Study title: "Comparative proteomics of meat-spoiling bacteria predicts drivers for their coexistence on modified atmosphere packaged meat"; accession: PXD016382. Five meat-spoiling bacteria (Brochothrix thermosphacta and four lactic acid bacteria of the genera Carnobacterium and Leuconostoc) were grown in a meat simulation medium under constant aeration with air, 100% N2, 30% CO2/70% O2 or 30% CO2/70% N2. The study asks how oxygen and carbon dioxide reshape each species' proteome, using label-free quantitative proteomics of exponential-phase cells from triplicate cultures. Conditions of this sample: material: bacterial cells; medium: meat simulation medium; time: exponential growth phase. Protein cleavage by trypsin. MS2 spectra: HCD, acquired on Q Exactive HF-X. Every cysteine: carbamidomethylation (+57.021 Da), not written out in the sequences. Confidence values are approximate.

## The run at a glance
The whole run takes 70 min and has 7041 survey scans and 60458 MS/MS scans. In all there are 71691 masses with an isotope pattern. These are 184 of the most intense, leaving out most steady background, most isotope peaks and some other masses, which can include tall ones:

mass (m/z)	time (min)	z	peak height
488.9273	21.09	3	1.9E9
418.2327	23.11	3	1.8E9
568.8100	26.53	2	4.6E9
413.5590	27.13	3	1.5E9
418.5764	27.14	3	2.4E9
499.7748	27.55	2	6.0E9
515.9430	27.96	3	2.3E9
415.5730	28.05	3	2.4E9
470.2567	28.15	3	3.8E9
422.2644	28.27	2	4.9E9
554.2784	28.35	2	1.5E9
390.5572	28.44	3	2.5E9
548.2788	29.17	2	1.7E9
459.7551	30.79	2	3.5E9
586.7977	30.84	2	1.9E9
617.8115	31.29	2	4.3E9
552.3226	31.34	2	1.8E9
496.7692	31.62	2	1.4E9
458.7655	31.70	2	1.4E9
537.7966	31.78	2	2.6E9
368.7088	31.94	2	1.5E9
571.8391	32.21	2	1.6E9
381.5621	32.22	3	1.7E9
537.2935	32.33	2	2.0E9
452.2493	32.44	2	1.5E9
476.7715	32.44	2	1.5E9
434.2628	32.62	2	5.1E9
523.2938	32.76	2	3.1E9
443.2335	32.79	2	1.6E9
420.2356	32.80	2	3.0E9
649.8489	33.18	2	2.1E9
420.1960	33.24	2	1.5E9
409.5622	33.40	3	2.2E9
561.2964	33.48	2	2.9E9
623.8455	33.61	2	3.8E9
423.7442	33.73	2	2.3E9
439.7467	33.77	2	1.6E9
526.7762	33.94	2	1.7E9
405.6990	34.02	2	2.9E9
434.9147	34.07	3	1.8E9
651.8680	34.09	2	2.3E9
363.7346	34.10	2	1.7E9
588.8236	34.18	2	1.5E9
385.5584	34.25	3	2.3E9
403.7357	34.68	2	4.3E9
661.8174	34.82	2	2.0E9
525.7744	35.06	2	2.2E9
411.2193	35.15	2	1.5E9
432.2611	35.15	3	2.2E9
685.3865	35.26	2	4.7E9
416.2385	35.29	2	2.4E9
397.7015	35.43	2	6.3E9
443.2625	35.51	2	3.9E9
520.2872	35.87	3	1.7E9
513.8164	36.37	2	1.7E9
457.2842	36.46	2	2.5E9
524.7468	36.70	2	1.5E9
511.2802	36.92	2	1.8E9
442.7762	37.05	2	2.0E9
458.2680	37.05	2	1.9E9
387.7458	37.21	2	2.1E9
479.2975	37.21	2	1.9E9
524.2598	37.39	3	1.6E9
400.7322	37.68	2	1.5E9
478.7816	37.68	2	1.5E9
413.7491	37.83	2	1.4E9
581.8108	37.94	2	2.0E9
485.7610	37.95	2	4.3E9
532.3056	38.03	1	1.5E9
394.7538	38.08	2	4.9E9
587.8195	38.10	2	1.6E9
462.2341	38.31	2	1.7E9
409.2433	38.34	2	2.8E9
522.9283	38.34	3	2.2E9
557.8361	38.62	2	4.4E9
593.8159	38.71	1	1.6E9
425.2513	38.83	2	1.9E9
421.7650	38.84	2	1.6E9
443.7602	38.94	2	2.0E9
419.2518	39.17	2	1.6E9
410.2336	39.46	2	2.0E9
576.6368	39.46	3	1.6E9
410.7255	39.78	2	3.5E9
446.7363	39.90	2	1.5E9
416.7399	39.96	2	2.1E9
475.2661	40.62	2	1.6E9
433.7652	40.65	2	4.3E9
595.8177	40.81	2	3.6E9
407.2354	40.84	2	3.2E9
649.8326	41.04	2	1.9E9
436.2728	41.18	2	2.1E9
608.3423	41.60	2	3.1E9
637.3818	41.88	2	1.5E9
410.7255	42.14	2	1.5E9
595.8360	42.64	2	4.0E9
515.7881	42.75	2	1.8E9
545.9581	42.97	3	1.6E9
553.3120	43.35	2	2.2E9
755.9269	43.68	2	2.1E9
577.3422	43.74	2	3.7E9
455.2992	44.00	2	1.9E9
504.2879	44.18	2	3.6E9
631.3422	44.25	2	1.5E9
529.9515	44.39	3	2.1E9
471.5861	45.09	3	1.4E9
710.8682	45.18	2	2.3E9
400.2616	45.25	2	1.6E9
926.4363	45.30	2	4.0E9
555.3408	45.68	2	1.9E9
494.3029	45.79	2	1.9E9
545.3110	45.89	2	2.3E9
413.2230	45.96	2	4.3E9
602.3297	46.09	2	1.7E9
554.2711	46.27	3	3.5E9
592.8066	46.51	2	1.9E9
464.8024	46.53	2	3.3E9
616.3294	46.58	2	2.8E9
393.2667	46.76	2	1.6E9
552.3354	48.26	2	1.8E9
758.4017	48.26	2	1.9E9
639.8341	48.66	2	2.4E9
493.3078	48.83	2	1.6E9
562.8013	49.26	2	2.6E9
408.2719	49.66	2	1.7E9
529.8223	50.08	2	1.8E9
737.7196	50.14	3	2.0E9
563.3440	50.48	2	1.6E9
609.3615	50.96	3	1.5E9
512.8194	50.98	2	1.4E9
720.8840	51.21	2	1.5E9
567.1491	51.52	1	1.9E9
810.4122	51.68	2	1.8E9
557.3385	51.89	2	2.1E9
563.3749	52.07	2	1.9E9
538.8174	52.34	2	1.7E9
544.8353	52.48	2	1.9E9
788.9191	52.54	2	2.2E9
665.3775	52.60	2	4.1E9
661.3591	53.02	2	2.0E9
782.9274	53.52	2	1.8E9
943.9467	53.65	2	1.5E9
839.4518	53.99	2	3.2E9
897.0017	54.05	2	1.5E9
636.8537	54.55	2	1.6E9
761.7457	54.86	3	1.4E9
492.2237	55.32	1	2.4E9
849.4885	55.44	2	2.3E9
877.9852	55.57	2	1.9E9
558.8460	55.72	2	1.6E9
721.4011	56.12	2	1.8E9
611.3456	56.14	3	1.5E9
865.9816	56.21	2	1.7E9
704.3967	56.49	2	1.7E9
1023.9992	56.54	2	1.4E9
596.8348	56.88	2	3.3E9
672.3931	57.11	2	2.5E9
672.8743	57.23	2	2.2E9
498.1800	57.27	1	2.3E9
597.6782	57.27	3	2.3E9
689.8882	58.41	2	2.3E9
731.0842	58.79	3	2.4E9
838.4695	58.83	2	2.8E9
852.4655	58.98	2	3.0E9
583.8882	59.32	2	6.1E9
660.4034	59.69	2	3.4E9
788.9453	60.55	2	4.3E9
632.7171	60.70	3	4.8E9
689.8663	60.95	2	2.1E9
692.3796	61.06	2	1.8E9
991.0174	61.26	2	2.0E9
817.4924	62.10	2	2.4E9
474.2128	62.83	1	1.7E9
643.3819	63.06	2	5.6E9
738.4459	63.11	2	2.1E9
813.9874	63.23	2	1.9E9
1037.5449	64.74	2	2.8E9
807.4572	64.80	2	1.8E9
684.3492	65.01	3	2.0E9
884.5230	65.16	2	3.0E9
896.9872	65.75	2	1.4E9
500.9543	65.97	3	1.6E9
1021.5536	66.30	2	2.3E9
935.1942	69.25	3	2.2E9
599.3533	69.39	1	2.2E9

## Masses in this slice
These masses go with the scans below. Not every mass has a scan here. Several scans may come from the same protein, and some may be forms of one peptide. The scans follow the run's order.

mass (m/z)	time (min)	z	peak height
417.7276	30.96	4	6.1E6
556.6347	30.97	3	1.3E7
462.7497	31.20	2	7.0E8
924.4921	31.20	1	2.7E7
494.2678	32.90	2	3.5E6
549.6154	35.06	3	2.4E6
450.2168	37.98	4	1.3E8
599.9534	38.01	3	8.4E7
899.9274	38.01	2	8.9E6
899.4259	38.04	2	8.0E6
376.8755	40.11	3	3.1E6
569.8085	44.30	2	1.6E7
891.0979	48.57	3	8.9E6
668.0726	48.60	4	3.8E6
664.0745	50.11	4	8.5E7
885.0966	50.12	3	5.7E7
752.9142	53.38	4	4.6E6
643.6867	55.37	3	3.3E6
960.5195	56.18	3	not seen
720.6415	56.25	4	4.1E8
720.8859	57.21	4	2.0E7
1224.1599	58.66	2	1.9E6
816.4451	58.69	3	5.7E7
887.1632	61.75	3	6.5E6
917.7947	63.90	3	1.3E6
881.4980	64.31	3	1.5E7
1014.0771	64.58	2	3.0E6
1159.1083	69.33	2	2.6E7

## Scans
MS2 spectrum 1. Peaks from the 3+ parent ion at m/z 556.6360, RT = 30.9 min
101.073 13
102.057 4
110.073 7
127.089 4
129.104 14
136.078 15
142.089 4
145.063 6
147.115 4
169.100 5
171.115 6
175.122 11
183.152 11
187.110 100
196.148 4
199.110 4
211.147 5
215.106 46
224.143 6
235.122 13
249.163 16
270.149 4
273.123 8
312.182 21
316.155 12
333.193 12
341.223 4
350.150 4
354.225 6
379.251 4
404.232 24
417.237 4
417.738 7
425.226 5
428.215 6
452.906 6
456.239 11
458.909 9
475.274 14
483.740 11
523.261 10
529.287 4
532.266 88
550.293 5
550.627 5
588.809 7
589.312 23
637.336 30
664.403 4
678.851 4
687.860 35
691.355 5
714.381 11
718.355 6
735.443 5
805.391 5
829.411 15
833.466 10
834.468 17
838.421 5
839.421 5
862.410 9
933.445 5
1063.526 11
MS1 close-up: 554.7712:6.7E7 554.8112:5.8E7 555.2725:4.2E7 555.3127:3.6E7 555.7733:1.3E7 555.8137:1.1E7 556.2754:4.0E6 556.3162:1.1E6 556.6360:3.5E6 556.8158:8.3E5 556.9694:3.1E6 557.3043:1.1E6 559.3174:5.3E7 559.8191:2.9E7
First choice: KHLWVAAGSENAAGTR (99%)
Fragment ions: 175.12 y1+; 333.19 y3+; 404.23 y4+; 475.27 y5+; 589.31 y6+; 718.36 y7+; 805.39 y8+; 862.41 y9+; 933.45 y10+; 379.25 b3+; 664.40 b5+; 735.44 b6+; 588.81 b11-NH3++; 687.86 b14-H2O++; 550.63 precursor-H2O+++; 102.06 immonium E; 110.07 immonium H

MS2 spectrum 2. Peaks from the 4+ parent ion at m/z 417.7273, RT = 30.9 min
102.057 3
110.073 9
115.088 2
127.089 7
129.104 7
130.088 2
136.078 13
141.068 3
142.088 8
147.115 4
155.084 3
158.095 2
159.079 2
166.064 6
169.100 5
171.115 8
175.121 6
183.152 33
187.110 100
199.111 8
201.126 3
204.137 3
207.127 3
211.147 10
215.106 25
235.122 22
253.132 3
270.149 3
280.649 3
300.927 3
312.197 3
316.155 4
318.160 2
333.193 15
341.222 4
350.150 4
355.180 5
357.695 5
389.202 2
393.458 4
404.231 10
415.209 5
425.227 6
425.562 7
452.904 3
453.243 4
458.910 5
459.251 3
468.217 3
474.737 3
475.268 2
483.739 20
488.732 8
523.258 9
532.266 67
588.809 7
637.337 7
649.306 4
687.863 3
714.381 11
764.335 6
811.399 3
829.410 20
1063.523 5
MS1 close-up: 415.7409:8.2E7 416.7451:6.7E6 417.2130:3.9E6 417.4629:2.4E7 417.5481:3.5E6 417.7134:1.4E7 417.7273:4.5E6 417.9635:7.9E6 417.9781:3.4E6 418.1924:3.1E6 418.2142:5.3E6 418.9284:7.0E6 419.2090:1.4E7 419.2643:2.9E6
The same neutral mass as scan 1, in a different charge state and at about the same time. Recurring here: scan 1's y1+, y3+, y4+ and y5+.
First choice: KHLWVAAGSENAAGTR (90%)
Fragment ions: 175.12 y1+; 333.19 y3+; 404.23 y4+; 475.27 y5+; 127.09 b3+++; 158.10 y1-NH3+; 687.86 b14-H2O++; 102.06 immonium E; 110.07 immonium H

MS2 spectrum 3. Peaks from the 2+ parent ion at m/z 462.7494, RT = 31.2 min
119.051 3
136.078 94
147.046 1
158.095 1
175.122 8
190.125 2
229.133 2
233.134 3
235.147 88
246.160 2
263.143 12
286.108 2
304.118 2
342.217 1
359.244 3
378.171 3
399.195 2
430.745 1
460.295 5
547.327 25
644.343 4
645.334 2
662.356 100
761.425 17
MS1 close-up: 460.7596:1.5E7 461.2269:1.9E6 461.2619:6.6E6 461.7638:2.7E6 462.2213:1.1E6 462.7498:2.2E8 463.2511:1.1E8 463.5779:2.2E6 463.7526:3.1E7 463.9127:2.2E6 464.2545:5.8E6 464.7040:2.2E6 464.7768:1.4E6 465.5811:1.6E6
First choice: YVDSTLAR (99%)
Fragment ions: 175.12 y1+; 246.16 y2+; 359.24 y3+; 460.30 y4+; 547.33 y5+; 662.36 y6+; 761.43 y7+; 263.14 b2+; 378.17 b3+; 158.10 y1-NH3+; 229.13 y2-NH3+; 342.22 y3-NH3+; 644.34 y6-H2O+; 645.33 y6-NH3+; 235.15 a2+; 286.11 internal DST-H2O; 304.12 internal DST; 136.08 immonium Y

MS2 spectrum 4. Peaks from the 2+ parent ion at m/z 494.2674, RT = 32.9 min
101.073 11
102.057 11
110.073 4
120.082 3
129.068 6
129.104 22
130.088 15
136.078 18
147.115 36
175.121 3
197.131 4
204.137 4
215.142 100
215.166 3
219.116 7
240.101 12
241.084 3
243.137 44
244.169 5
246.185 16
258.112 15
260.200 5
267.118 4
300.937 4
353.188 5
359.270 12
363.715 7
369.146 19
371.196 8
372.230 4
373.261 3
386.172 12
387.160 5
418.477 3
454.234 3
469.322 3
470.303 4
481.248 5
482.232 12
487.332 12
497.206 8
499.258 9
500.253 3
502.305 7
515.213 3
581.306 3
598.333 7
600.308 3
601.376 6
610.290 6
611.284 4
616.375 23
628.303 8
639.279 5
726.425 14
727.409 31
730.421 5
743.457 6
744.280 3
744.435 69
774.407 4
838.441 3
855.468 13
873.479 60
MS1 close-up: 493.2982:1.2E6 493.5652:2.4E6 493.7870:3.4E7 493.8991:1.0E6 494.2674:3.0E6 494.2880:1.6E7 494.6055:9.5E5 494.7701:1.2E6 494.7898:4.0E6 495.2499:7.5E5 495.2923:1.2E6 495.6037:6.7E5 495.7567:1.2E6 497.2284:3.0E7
First choice: AGEEVEVVR (99%)
Fragment ions: 175.12 y1+; 373.26 y3+; 502.31 y4+; 601.38 y5+; 730.42 y6+; 129.07 b2+; 258.11 b3+; 387.16 b4+; 240.10 b3-H2O+; 369.15 b4-H2O+; 101.07 a2+; 102.06 immonium E
Looks chimeric with: IEQEQLVK, 2+, precursor 493.79. Ions: 147.12 y1+; 243.14 b2+; 246.19 y2+; 359.27 y3+; 371.20 b3+; 487.33 y4+; 616.38 y5+; 628.30 b5+; 744.44 y6+; 873.48 y7+

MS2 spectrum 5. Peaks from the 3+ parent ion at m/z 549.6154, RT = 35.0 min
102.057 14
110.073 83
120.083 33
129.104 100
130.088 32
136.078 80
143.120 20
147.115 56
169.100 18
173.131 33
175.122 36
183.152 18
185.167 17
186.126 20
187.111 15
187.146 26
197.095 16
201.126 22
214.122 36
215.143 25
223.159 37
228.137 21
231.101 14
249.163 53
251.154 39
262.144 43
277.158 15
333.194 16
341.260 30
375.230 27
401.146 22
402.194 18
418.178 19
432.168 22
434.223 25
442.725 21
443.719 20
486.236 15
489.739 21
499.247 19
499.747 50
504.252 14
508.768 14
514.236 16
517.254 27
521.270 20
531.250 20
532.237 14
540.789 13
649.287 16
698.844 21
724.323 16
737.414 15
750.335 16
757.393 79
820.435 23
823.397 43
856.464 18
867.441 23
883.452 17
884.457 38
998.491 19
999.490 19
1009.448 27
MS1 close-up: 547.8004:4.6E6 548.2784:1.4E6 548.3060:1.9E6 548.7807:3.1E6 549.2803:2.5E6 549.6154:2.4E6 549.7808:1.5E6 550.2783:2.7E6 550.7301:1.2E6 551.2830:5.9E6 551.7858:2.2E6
First choice: HLTLADEPCHNLAR (60%); alternatively something else (40%)
Fragment ions: 175.12 y1+; 867.44 y7+; 434.22 y7++; 698.84 y12++; 251.15 b2+; 489.74 y8-H2O++; 223.16 a2+; 102.06 immonium E; 110.07 immonium H

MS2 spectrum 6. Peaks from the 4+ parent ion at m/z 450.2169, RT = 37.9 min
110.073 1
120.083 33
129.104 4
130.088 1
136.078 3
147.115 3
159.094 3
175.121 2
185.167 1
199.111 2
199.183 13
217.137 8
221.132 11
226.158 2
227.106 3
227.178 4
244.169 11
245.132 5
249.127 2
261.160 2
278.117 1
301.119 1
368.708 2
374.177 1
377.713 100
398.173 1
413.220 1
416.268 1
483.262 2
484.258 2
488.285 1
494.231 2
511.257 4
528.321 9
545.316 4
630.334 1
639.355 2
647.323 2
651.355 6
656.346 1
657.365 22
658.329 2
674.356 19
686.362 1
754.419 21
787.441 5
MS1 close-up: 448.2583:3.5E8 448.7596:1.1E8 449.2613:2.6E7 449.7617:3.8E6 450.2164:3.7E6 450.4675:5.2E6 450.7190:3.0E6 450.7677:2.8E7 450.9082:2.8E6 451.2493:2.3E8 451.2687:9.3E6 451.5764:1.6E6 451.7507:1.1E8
First choice: LDNEDHIGAWYAHEK (90%)
Fragment ions: 147.12 y1+; 413.22 y3+; 484.26 y4+; 647.32 y5+; 130.09 y1-NH3+; 110.07 immonium H; 136.08 immonium Y; 159.09 immonium W

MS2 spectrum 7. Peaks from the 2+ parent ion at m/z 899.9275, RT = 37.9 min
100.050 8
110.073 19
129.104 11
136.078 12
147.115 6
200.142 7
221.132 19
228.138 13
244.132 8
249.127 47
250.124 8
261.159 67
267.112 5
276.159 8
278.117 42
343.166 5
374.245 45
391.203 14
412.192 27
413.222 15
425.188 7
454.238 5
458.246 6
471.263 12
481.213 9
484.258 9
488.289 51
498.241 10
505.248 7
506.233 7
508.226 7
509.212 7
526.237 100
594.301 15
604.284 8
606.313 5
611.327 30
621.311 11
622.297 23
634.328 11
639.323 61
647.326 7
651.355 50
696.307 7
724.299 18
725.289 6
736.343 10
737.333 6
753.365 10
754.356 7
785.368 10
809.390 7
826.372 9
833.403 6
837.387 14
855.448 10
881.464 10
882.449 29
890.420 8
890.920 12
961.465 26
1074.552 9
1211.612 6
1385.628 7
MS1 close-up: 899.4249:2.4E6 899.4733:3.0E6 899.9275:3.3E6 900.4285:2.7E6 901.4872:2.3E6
First choice: LDNEDHIGAWYAHEK picked at isotope +1 (99%)
Fragment ions: 147.12 y1+; 276.16 y2+; 413.22 y3+; 484.26 y4+; 647.33 y5+; 833.40 y6+; 961.47 y8+; 1074.55 y9+; 1211.61 y10+; 606.31 y10++; 785.37 y13++; 343.17 b3+; 724.30 b6+; 837.39 b7+; 1385.63 b12+; 826.37 b14++; 129.10 y1-H2O+; 696.31 a6+; 809.39 a7+; 890.42 precursor-H2O++; 890.92 precursor-NH3++; 110.07 immonium H; 136.08 immonium Y

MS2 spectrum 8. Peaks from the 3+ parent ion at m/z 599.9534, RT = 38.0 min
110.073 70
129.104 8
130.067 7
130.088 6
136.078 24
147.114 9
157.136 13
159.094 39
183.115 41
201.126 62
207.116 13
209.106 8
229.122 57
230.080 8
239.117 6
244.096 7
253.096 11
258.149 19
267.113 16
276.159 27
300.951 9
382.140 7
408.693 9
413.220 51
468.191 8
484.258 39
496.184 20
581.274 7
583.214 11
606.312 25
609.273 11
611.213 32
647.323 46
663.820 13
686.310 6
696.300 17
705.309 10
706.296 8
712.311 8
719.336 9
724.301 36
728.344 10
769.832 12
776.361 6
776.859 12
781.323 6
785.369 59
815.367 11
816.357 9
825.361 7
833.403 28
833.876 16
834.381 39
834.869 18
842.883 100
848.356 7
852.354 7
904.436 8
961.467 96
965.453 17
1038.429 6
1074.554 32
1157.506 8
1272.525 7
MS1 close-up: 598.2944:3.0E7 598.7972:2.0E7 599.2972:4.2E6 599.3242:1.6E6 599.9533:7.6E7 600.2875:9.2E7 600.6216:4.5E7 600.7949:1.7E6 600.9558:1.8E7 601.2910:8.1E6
Same neutral mass as scan 6, at another charge and at about the same time. The peaks in common include that scan's y1+, y3+, y4+ and y5+.
First choice: LDNEDHIGAWYAHEK (99%)
Fragment ions: 147.11 y1+; 276.16 y2+; 413.22 y3+; 207.12 y3++; 484.26 y4+; 647.32 y5+; 833.40 y6+; 904.44 y7+; 961.47 y8+; 1074.55 y9+; 606.31 y10++; 663.82 y11++; 728.34 y12++; 785.37 y13++; 842.88 y14++; 229.12 b2+; 724.30 b6+; 965.45 b9+; 129.10 y1-H2O+; 130.09 y1-NH3+; 258.15 y2-H2O+; 408.69 y6-NH3++; 719.34 y12-H2O++; 776.36 y13-H2O++; 776.86 y13-NH3++; 833.88 y14-H2O++; 201.13 a2+; 696.30 a6+; 209.11 internal AH; 230.08 internal DN; 239.12 internal HE-CO; 244.10 internal NE; 253.10 internal DH; 267.11 internal HE; 382.14 internal EDH; 496.18 internal NEDH; 110.07 immonium H; 136.08 immonium Y; 159.09 immonium W

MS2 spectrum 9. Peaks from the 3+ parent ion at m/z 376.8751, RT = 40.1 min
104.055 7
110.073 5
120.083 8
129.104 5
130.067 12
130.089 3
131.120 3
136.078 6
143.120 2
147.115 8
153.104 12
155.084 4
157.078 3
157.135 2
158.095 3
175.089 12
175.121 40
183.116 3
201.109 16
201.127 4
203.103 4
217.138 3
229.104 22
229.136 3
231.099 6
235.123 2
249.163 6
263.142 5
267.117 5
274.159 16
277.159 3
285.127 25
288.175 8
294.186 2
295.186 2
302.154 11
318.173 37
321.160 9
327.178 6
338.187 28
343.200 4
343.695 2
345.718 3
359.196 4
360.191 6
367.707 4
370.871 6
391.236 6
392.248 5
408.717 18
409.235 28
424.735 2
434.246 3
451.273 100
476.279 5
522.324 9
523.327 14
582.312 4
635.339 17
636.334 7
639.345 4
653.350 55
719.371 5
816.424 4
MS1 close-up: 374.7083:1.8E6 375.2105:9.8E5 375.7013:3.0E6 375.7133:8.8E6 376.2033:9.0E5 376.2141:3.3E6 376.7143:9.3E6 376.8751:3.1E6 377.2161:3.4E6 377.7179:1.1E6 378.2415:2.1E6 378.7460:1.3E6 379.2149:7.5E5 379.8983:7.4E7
First choice: unassigned

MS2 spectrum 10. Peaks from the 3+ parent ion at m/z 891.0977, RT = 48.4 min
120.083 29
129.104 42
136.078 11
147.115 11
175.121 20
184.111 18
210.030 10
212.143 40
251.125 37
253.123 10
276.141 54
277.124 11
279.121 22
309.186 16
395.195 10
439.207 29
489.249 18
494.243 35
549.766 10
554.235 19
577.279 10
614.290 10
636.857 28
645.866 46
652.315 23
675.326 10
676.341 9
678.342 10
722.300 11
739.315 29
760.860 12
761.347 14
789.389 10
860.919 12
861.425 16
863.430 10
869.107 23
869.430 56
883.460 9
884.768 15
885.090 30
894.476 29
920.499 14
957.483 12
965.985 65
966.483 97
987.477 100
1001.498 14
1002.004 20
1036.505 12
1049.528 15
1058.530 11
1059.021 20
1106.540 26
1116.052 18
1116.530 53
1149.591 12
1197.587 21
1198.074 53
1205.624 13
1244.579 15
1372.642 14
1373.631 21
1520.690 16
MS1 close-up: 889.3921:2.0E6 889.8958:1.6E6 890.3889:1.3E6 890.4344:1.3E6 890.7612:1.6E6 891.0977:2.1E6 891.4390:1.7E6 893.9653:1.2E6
First choice: M(+15.99)KYDNAPLSIFEQEPTHYANER picked at isotope +2 (99%)
Fragment ions: 175.12 y1+; 489.25 y4+; 652.32 y5+; 395.20 y6++; 987.48 y8+; 494.24 y8++; 1116.53 y9+; 1244.58 y10+; 1373.63 y11+; 1520.69 y12+; 760.86 y12++; 860.92 y14++; 965.99 y16++; 1001.50 y17++; 1058.53 y18++; 276.14 b2+; 439.21 b3+; 554.24 b4+; 739.32 b6+; 1149.59 b10+; 549.77 y9-H2O++; 1049.53 y18-H2O++; 212.14 b2-CH4SO+; 722.30 b6-NH3+; 120.08 immonium F; 136.08 immonium Y; 861.43 y14++ isotope; 966.48 y16++ isotope; 1002.00 y17++ isotope

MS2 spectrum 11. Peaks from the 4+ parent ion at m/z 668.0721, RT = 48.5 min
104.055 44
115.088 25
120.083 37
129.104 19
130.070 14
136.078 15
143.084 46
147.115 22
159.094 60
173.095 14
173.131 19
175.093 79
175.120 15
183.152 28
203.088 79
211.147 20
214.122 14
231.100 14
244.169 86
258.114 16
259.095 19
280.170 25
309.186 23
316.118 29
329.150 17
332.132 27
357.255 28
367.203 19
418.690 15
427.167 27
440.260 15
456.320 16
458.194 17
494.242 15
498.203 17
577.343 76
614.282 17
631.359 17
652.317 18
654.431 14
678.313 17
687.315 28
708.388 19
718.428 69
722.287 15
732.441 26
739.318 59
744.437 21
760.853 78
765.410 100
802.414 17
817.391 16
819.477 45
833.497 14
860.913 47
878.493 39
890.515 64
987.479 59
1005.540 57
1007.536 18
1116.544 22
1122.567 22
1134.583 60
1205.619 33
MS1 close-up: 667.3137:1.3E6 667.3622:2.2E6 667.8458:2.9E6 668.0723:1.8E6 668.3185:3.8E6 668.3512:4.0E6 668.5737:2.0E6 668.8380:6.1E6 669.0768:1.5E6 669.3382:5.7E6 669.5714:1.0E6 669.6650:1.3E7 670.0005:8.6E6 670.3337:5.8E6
First choice: M(+15.99)KYDNAPLSIFEQEPTHYANER (90%)
Fragment ions: 175.12 y1+; 652.32 y5+; 987.48 y8+; 494.24 y8++; 687.32 y11++; 760.85 y12++; 817.39 y13++; 860.91 y14++; 739.32 b6+; 418.69 b7++; 614.28 y10-NH3++; 678.31 y11-H2O++; 722.29 b6-NH3+; 104.06 immonium M; 120.08 immonium F; 136.08 immonium Y
Looks chimeric with: MAEDGTFEVLPK, 2+, precursor 668.84. Ions: 147.12 y1+; 203.09 b2+; 244.17 y2+; 332.13 b3+; 357.26 y3+; 732.44 y6+; 890.52 y8+; 1005.54 y9+; 1134.58 y10+; 1205.62 y11+

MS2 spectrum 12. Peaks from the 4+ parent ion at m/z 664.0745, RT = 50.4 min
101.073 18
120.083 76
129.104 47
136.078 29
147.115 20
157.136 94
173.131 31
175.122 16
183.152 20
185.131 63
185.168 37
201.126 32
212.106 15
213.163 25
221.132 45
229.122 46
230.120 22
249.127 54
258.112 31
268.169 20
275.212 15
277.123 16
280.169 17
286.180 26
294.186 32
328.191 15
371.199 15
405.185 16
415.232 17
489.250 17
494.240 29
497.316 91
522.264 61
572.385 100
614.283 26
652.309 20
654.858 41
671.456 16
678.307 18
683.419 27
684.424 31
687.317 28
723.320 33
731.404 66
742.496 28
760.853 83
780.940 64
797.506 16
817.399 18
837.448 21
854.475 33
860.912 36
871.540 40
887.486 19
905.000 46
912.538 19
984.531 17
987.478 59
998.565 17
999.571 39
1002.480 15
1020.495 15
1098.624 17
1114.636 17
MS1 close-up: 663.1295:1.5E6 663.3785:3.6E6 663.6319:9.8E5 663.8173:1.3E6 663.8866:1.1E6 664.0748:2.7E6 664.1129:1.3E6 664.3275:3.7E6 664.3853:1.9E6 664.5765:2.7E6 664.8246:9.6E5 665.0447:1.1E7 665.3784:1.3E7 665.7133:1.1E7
Compared with scan 11, this peptide measures about 15.99 Da lighter. Shared peaks include that scan's y1+, y5+, y8+, y8++, y11++, y12++, y13++ and y14++. Moved by the same mass: scan 11's b6+ to 723.32.
First choice: MKYDNAPLSIFEQEPTHYANER (90%)
Fragment ions: 175.12 y1+; 489.25 y4+; 652.31 y5+; 987.48 y8+; 494.24 y8++; 687.32 y11++; 760.85 y12++; 817.40 y13++; 860.91 y14++; 212.11 b3++; 723.32 b6+; 1020.50 b9+; 614.28 y10-NH3++; 678.31 y11-H2O++; 1002.48 b9-H2O+; 405.19 internal FEQ; 101.07 immonium Q; 120.08 immonium F; 136.08 immonium Y

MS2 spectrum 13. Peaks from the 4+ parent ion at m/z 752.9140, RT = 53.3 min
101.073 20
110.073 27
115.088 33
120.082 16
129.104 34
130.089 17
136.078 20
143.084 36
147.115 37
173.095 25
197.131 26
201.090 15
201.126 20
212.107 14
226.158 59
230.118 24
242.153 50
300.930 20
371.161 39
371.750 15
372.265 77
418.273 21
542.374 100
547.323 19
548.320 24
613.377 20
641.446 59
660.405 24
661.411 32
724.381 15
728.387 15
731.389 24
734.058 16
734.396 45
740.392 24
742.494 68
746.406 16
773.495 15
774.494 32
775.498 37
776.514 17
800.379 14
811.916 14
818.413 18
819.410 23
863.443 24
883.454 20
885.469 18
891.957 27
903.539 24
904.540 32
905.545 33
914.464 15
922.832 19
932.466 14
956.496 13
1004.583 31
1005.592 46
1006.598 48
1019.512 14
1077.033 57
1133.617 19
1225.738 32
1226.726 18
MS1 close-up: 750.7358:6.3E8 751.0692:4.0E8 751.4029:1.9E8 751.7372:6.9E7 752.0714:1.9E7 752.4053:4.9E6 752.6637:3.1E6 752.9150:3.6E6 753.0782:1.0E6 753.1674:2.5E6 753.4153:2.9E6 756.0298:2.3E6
First choice: AAVLNDLHFESLHYTAPGTDLTVGLPKK picked at isotope +1 (90%)
Fragment ions: 147.12 y1+; 372.27 y3+; 542.37 y5+; 641.45 y6+; 742.49 y7+; 371.75 y7++; 1225.74 y12+; 922.83 y25+++; 143.08 b2+; 242.15 b3+; 724.38 b13++; 891.96 b16++; 1019.51 b19++; 1077.03 b20++; 129.10 y1-H2O+; 130.09 y1-NH3+; 115.09 a2+; 371.16 internal PGTD; 110.07 immonium H; 120.08 immonium F; 136.08 immonium Y

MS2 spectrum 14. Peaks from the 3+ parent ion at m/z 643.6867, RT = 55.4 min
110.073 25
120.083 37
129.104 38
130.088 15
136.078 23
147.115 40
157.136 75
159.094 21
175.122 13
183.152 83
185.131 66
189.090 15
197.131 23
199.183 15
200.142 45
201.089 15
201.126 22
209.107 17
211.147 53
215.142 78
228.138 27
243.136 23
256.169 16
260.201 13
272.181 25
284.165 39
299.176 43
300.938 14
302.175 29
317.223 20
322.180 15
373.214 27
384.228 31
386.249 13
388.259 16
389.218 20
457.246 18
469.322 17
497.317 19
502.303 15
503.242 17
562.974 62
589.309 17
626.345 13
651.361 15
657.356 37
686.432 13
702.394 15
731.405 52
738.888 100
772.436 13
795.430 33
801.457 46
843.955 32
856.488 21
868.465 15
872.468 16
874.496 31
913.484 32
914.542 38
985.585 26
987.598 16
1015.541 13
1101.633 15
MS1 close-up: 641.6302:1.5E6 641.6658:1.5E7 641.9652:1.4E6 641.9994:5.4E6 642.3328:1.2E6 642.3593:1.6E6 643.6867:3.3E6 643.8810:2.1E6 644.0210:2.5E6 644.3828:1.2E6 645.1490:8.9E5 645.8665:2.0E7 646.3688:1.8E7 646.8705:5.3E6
First choice: ELPLYGLQFHPESIGTK (90%)
Fragment ions: 147.12 y1+; 731.41 y7+; 868.47 y8+; 1015.54 y9+; 657.36 y12++; 738.89 y13++; 795.43 y14++; 843.96 y15++; 562.97 y15+++; 243.14 b2+; 129.10 y1-H2O+; 130.09 y1-NH3+; 201.13 y4-NH3++; 322.18 b3-H2O+; 215.14 a2+; 299.18 internal GLQ; 110.07 immonium H; 120.08 immonium F; 136.08 immonium Y
Looks chimeric with: TSLAIDAIINQK, 2+, precursor 643.88. Ions: 189.09 b2+; 302.18 b3+; 373.21 b4+; 389.22 y3+; 502.30 y4+; 686.43 y6+; 801.46 y7+; 914.54 y8+; 985.59 y9+

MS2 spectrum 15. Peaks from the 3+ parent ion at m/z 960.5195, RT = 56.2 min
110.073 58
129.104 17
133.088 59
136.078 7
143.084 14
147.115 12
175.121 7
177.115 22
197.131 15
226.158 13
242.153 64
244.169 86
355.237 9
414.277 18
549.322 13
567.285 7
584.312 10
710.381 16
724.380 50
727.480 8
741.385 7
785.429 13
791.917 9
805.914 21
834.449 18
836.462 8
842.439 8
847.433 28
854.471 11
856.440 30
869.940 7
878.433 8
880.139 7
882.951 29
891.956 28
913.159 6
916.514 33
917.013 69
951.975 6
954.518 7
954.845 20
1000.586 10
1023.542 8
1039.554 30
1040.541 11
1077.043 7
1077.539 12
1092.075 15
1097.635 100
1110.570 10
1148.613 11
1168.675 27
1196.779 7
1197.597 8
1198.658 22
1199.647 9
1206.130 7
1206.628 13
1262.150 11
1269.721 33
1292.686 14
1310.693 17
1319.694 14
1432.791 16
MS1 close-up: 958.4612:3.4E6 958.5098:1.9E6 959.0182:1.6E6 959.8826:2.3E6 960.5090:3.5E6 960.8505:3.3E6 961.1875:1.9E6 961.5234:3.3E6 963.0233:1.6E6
First choice: AAVLNDLHFESLHYTAPGTDLTVGLPK (99%)
Fragment ions: 147.12 y1+; 244.17 y2+; 414.28 y4+; 727.48 y7+; 1000.59 y10+; 1097.64 y11+; 549.32 y11++; 1168.68 y12+; 1269.72 y13+; 1432.79 y14+; 785.43 y15++; 1023.54 y19++; 1092.08 y20++; 1148.61 y21++; 1206.13 y22++; 1319.69 y24++; 880.14 y24+++; 913.16 y25+++; 143.08 b2+; 242.15 b3+; 355.24 b4+; 584.31 b6+; 834.45 b8+; 1110.57 b10+; 1197.60 b11+; 1310.69 b12+; 724.38 b13++; 805.91 b14++; 856.44 b15++; 891.96 b16++; 1077.04 b20++; 1262.15 b24++; 129.10 y1-H2O+; 226.16 y2-H2O+; 567.29 b6-NH3+; 1292.69 b12-H2O+; 847.43 b15-H2O++; 882.95 b16-H2O++; 954.52 precursor-H2O+++; 954.85 precursor-NH3+++; 110.07 immonium H; 136.08 immonium Y; 1077.54 b20++ isotope; 1206.63 y22++ isotope

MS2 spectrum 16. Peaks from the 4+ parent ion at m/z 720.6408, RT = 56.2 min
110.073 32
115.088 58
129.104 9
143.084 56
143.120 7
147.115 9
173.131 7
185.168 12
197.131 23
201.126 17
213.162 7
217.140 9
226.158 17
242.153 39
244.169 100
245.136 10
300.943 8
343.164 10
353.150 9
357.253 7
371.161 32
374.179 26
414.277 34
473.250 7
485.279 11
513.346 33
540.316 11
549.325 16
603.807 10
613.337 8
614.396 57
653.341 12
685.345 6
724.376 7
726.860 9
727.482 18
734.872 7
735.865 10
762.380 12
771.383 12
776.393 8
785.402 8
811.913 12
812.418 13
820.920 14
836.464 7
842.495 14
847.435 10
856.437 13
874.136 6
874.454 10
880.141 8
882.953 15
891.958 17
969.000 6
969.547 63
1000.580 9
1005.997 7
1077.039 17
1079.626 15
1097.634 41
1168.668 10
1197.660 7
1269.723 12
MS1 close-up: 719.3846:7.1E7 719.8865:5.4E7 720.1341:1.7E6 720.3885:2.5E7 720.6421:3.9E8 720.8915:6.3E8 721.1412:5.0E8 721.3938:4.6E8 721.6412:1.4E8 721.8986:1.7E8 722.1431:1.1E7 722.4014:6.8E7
The same neutral mass as scan 15, at another charge and at about the same time. Shared peaks include scan 15's y4+, y7+, y10+, y11+, y11++, y12+, y13+ and y24+++.
First choice: AAVLNDLHFESLHYTAPGTDLTVGLPK (99%)
Fragment ions: 147.12 y1+; 244.17 y2+; 357.25 y3+; 414.28 y4+; 513.35 y5+; 614.40 y6+; 727.48 y7+; 1000.58 y10+; 1097.63 y11+; 549.33 y11++; 1168.67 y12+; 1269.72 y13+; 880.14 y24+++; 143.08 b2+; 242.15 b3+; 724.38 b13++; 856.44 b15++; 891.96 b16++; 969.00 b18++; 1077.04 b20++; 129.10 y1-H2O+; 226.16 y2-H2O+; 1079.63 y11-H2O+; 540.32 y11-H2O++; 847.44 b15-H2O++; 882.95 b16-H2O++; 115.09 a2+; 173.13 internal SL-CO; 185.17 internal VL-CO; 201.13 internal SL; 213.16 internal VL; 343.16 internal LND; 371.16 internal PGTD; 110.07 immonium H

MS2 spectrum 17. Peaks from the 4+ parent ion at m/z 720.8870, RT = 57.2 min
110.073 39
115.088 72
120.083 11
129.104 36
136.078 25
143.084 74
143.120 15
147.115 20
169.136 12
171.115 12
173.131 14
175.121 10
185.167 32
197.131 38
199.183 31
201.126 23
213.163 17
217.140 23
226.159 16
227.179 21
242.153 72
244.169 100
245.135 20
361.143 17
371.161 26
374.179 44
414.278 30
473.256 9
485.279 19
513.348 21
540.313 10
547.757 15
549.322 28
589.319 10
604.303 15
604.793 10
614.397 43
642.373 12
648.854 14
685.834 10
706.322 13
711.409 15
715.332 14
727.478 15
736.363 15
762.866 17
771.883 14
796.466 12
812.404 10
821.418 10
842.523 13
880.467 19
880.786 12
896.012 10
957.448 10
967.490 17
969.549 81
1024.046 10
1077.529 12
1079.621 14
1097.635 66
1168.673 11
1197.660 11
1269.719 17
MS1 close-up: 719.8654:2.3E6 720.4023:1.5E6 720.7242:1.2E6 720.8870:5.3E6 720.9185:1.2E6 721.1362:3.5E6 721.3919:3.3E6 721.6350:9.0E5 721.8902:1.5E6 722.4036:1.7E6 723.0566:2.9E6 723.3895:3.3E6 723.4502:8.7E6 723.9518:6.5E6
Against scan 15, the neutral mass is about 0.98 Da heavier. Recurring here: scan 15's y1+, y2+, y4+, y7+, y11+, y11++, y12+ and y13+. Moved by the same mass, divided by the ion's charge: that scan's b20++ to 1077.53, y24+++ to 880.47.
First choice: AAVLN(+0.98)DLHFESLHYTAPGTDLTVGLPK (55%); alternatively AAVLNDLHFESLHYTAPGTDLTVGLPK picked at isotope +1 (10%); alternatively something else (35%)
A deamidated peptide is hard to tell from a heavier isotope of the unmodified one.
Fragment ions, taking the likeliest candidate: 147.12 y1+; 244.17 y2+; 414.28 y4+; 513.35 y5+; 614.40 y6+; 727.48 y7+; 1097.64 y11+; 549.32 y11++; 1168.67 y12+; 1269.72 y13+; 880.47 y24+++; 143.08 b2+; 242.15 b3+; 1077.53 b20++; 129.10 y1-H2O+; 226.16 y2-H2O+; 1079.62 y11-H2O+; 540.31 y11-H2O++; 115.09 a2+; 143.12 internal AV-CO; 171.12 internal AV; 173.13 internal SL-CO; 185.17 internal VL-CO; 201.13 internal SL; 213.16 internal VL; 371.16 internal PGTD; 110.07 immonium H; 120.08 immonium F; 136.08 immonium Y

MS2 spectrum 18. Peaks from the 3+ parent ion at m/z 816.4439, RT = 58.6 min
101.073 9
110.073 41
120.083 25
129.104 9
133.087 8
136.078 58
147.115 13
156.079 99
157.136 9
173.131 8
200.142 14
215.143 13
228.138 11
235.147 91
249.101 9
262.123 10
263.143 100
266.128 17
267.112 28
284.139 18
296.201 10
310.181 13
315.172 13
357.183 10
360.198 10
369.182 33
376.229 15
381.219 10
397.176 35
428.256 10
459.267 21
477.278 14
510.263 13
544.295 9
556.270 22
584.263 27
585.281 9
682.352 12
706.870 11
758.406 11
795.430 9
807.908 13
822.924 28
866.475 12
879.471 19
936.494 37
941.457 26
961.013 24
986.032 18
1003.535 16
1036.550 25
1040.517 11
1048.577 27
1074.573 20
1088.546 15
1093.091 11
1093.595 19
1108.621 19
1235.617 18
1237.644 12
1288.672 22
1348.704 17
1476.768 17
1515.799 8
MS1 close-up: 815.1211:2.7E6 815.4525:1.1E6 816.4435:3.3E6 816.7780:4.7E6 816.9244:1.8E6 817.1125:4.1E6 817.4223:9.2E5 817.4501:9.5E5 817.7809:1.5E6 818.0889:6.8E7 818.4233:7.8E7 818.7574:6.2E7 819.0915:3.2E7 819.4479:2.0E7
First choice: VYLTVNIENIDVAHAITAEAYK (99%)
Fragment ions: 147.12 y1+; 310.18 y2+; 381.22 y3+; 510.26 y4+; 682.35 y6+; 795.43 y7+; 866.48 y8+; 1003.54 y9+; 1074.57 y10+; 1288.67 y12+; 1515.80 y14+; 758.41 y14++; 822.92 y15++; 879.47 y16++; 936.49 y17++; 986.03 y18++; 1036.55 y19++; 1093.09 y20++; 263.14 b2+; 376.23 b3+; 477.28 b4+; 129.10 y1-H2O+; 459.27 b4-H2O+; 961.01 b18-NH3++; 235.15 a2+; 200.14 internal NI-CO; 215.14 internal LT; 228.14 internal NI; 315.17 internal TVN; 357.18 internal NIE; 428.26 internal LTVN; 110.07 immonium H; 136.08 immonium Y; 1093.60 y20++ isotope

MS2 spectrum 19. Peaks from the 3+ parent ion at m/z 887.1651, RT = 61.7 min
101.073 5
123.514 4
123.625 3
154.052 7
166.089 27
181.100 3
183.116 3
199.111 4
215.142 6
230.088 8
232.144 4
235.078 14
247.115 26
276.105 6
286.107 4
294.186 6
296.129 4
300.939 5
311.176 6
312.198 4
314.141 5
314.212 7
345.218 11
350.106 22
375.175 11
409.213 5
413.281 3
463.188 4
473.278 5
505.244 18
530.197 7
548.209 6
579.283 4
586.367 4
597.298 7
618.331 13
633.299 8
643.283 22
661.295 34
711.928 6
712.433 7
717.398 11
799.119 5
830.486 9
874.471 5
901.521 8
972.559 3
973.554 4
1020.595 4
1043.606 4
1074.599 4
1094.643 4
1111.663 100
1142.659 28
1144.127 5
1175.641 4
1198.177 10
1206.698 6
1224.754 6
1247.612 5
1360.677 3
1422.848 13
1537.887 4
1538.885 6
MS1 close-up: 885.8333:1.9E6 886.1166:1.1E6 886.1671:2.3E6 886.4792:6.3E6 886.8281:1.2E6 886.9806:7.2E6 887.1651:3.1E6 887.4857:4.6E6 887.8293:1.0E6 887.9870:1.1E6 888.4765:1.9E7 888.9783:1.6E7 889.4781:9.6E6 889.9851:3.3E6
First choice: VM(+15.99)QPFLQLAQSDKIAWTVLGAPTK picked at isotope +1 (90%)
Fragment ions: 345.22 y3+; 473.28 y5+; 586.37 y6+; 972.56 y9+; 1043.61 y10+; 1020.60 y19++; 1142.66 y21++; 1206.70 y22++; 247.12 b2+; 375.18 b3+; 1198.18 y22-NH3++; 183.12 b2-CH4SO+; 311.18 b3-CH4SO+; 101.07 immonium Q

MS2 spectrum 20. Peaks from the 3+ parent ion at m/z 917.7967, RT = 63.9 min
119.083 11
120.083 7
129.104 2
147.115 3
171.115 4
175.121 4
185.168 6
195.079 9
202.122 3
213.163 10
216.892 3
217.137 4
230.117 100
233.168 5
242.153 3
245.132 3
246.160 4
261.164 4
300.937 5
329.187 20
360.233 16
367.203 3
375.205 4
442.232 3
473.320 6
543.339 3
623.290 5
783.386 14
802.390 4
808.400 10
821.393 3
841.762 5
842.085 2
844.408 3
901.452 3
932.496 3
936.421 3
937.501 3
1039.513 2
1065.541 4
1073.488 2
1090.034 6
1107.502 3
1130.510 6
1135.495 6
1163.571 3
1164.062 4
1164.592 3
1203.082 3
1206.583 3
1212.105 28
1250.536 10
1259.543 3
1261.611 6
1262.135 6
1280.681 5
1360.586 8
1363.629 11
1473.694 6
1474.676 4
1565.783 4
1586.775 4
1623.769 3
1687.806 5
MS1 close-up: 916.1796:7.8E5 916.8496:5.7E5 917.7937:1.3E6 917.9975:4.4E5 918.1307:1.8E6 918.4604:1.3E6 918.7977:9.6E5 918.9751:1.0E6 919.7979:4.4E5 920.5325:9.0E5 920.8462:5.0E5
First choice: TQVPFTNYLTLLTEGHDLSMDEAR (99%)
Fragment ions: 175.12 y1+; 246.16 y2+; 375.21 y3+; 821.39 y7+; 936.42 y8+; 1073.49 y9+; 1130.51 y10+; 1259.54 y11+; 1360.59 y12+; 1473.69 y13+; 1586.78 y14+; 1687.81 y15+; 844.41 y15++; 1039.51 y18++; 1090.03 y19++; 1163.57 y20++; 1212.11 y21++; 808.40 y21+++; 1261.61 y22++; 230.12 b2+; 329.19 b3+; 1203.08 y21-H2O++; 202.12 a2+; 217.14 internal PF-CO; 245.13 internal PF; 623.29 internal PFTNY; 120.08 immonium F; 1164.06 y20++ isotope

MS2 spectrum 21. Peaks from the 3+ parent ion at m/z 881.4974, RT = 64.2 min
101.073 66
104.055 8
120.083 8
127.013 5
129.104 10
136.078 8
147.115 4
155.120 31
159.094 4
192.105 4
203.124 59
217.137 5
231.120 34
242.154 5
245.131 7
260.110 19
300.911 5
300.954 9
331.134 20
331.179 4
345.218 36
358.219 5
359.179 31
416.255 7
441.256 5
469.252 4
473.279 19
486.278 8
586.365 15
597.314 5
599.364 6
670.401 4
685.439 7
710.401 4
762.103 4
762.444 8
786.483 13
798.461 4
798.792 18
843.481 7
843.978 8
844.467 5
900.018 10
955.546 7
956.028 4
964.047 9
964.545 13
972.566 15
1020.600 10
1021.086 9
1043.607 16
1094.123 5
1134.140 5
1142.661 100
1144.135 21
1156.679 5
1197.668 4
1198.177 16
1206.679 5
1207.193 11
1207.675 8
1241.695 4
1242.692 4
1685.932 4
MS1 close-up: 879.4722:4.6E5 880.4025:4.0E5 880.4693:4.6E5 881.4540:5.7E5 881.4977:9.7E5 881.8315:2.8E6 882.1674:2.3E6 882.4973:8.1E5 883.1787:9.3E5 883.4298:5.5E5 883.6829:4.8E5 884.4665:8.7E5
First choice: VMQPFLQLAQSDKIAWTVLGAPTK (99%)
Fragment ions: 147.12 y1+; 345.22 y3+; 416.26 y4+; 473.28 y5+; 586.37 y6+; 685.44 y7+; 786.48 y8+; 972.57 y9+; 1043.61 y10+; 1156.68 y11+; 1685.93 y16+; 843.48 y16++; 900.02 y17++; 964.05 y18++; 1020.60 y19++; 1094.12 y20++; 1142.66 y21++; 762.10 y21+++; 1206.68 y22++; 231.12 b2+; 359.18 b3+; 129.10 y1-H2O+; 955.55 y9-NH3+; 1134.14 y21-NH3++; 1197.67 y22-H2O++; 1198.18 y22-NH3++; 203.12 a2+; 331.18 a3+; 217.14 internal PF-CO; 242.15 internal LQ; 245.13 internal PF; 260.11 internal MQ; 358.22 internal PFL; 486.28 internal QPFL; 599.36 internal PFLQL; 670.40 internal PFLQLA; 101.07 immonium Q; 104.06 immonium M; 120.08 immonium F; 159.09 immonium W; 762.44 y21+++ isotope; 843.98 y16++ isotope; 964.55 y18++ isotope

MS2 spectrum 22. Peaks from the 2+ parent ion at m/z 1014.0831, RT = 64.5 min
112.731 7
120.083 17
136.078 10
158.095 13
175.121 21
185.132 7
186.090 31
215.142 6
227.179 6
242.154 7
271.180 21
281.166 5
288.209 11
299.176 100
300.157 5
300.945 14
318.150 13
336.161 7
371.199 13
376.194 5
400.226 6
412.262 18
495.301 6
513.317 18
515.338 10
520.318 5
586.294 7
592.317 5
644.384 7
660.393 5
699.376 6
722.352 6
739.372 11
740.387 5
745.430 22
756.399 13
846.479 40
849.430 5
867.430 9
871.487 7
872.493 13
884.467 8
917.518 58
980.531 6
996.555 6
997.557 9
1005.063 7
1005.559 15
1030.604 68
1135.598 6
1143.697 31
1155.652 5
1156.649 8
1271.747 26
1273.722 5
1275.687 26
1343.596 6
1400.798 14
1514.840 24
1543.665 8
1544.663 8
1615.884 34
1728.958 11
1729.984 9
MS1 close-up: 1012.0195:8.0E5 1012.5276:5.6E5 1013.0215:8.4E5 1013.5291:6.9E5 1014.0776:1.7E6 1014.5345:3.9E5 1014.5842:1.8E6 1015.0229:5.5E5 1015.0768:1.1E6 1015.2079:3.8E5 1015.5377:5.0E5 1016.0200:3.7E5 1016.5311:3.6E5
First choice: NALLTNEQILATTENLLR (90%)
Fragment ions: 175.12 y1+; 288.21 y2+; 515.34 y4+; 644.38 y5+; 745.43 y6+; 846.48 y7+; 917.52 y8+; 1030.60 y9+; 1143.70 y10+; 1271.75 y11+; 1400.80 y12+; 1514.84 y13+; 1615.88 y14+; 186.09 b2+; 299.18 b3+; 412.26 b4+; 756.40 b7+; 884.47 b8+; 281.17 b3-H2O+; 495.30 b5-H2O+; 739.37 b7-NH3+; 867.43 b8-NH3+; 158.10 a2+; 271.18 a3+; 1005.06 precursor-H2O++; 1005.56 precursor-NH3++; 185.13 internal AL; 215.14 internal LT; 227.18 internal LL; 242.15 internal QI; 371.20 internal EQI

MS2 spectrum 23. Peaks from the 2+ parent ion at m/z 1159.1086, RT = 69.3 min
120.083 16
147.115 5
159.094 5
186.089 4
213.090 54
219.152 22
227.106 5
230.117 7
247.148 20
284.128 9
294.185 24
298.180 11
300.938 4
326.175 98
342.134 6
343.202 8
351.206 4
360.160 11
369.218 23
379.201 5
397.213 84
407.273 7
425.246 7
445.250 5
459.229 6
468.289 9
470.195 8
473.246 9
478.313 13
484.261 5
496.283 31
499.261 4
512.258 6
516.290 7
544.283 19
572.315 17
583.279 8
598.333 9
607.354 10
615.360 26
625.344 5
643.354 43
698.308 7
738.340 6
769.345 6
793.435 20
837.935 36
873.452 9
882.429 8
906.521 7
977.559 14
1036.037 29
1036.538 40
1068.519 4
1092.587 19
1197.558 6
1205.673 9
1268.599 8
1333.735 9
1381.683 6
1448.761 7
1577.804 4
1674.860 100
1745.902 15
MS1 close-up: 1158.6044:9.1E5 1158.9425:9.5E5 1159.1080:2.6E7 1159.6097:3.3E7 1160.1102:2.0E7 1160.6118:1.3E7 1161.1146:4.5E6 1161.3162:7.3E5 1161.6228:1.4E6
First choice: VFPDLAPEDQIDALWEAIFK (99%)
Fragment ions: 147.12 y1+; 294.19 y2+; 407.27 y3+; 478.31 y4+; 607.35 y5+; 793.44 y6+; 906.52 y7+; 977.56 y8+; 1092.59 y9+; 1205.67 y10+; 1333.74 y11+; 1448.76 y12+; 1577.80 y13+; 1674.86 y14+; 837.94 y14++; 1745.90 y15+; 873.45 y15++; 1036.04 y18++; 247.15 b2+; 459.23 b4+; 572.32 b5+; 643.35 b6+; 625.34 b6-H2O+; 219.15 a2+; 615.36 a6+; 213.09 internal PD; 227.11 internal PE; 326.18 internal PDL; 342.13 internal PED; 360.16 internal FPD; 397.21 internal PDLA; 470.20 internal PEDQ; 473.25 internal FPDL; 583.28 internal PEDQI; 698.31 internal PEDQID; 120.08 immonium F; 159.09 immonium W; 1036.54 y18++ isotope

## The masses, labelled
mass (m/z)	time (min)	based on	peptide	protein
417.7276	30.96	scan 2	KHLWVAAGSENAAGTR	Aminopeptidase (A0A1D2LEI0)
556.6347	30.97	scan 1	KHLWVAAGSENAAGTR	Aminopeptidase (A0A1D2LEI0)
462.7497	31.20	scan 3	YVDSTLAR	Aminopeptidase (A0A1D2LEI0)
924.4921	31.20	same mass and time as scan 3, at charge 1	YVDSTLAR	Aminopeptidase (A0A1D2LEI0)
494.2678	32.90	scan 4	AGEEVEVVR	trpD
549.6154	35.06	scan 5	HLTLADEPCHNLAR (uncertain)	TetR/AcrR family transcriptional regulator (A0A1D2LYN6), if the peptide is right
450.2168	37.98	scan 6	LDNEDHIGAWYAHEK	Aminopeptidase (A0A1D2LEI0)
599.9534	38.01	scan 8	LDNEDHIGAWYAHEK	Aminopeptidase (A0A1D2LEI0)
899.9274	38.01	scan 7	LDNEDHIGAWYAHEK picked at isotope +1	Aminopeptidase (A0A1D2LEI0)
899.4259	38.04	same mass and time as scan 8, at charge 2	LDNEDHIGAWYAHEK	Aminopeptidase (A0A1D2LEI0)
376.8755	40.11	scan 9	unknown	-
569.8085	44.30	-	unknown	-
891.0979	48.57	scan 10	M(+15.99)KYDNAPLSIFEQEPTHYANER picked at isotope +2	Aminopeptidase (A0A1D2LEI0)
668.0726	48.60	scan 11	M(+15.99)KYDNAPLSIFEQEPTHYANER	Aminopeptidase (A0A1D2LEI0)
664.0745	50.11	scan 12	MKYDNAPLSIFEQEPTHYANER	Aminopeptidase (A0A1D2LEI0)
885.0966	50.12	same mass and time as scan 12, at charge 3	MKYDNAPLSIFEQEPTHYANER	Aminopeptidase (A0A1D2LEI0)
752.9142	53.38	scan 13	AAVLNDLHFESLHYTAPGTDLTVGLPKK picked at isotope +1	Aminopeptidase (A0A1D2LEI0)
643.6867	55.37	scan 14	ELPLYGLQFHPESIGTK	trpD
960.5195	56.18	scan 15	AAVLNDLHFESLHYTAPGTDLTVGLPK	Aminopeptidase (A0A1D2LEI0)
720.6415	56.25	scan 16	AAVLNDLHFESLHYTAPGTDLTVGLPK	Aminopeptidase (A0A1D2LEI0)
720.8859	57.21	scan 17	AAVLN(+0.98)DLHFESLHYTAPGTDLTVGLPK (uncertain)	Aminopeptidase (A0A1D2LEI0), if the peptide is right
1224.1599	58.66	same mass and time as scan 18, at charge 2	VYLTVNIENIDVAHAITAEAYK	Aminopeptidase (A0A1D2LEI0)
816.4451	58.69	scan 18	VYLTVNIENIDVAHAITAEAYK	Aminopeptidase (A0A1D2LEI0)
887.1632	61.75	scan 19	VM(+15.99)QPFLQLAQSDKIAWTVLGAPTK picked at isotope +1	Aminopeptidase (A0A1D2LEI0)
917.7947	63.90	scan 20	TQVPFTNYLTLLTEGHDLSMDEAR	trpD
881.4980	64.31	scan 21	VMQPFLQLAQSDKIAWTVLGAPTK	Aminopeptidase (A0A1D2LEI0)
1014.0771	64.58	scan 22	NALLTNEQILATTENLLR	TetR/AcrR family transcriptional regulator (A0A1D2LYN6)
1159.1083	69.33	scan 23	VFPDLAPEDQIDALWEAIFK	Aminopeptidase (A0A1D2LEI0)

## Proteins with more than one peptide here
- Scans 1, 2, 3, 6, 7, 8, 10, 11, 12, 13, 15, 16, 18, 19, 21 and 23: 9 peptides of Aminopeptidase (CNY62_08700, A0A1D2LEI0). These scans cover residues 28-49, 59-88, 127-150, 156-175, 179-193 and 199-241 of its 410 residues. Scan 17 may belong here too.
- Scans 4, 14 and 20: 3 peptides of Anthranilate phosphoribosyltransferase (trpD, A0A1D2K6K4). These scans cover residues 22-30, 160-176 and 191-214 of its 532 residues.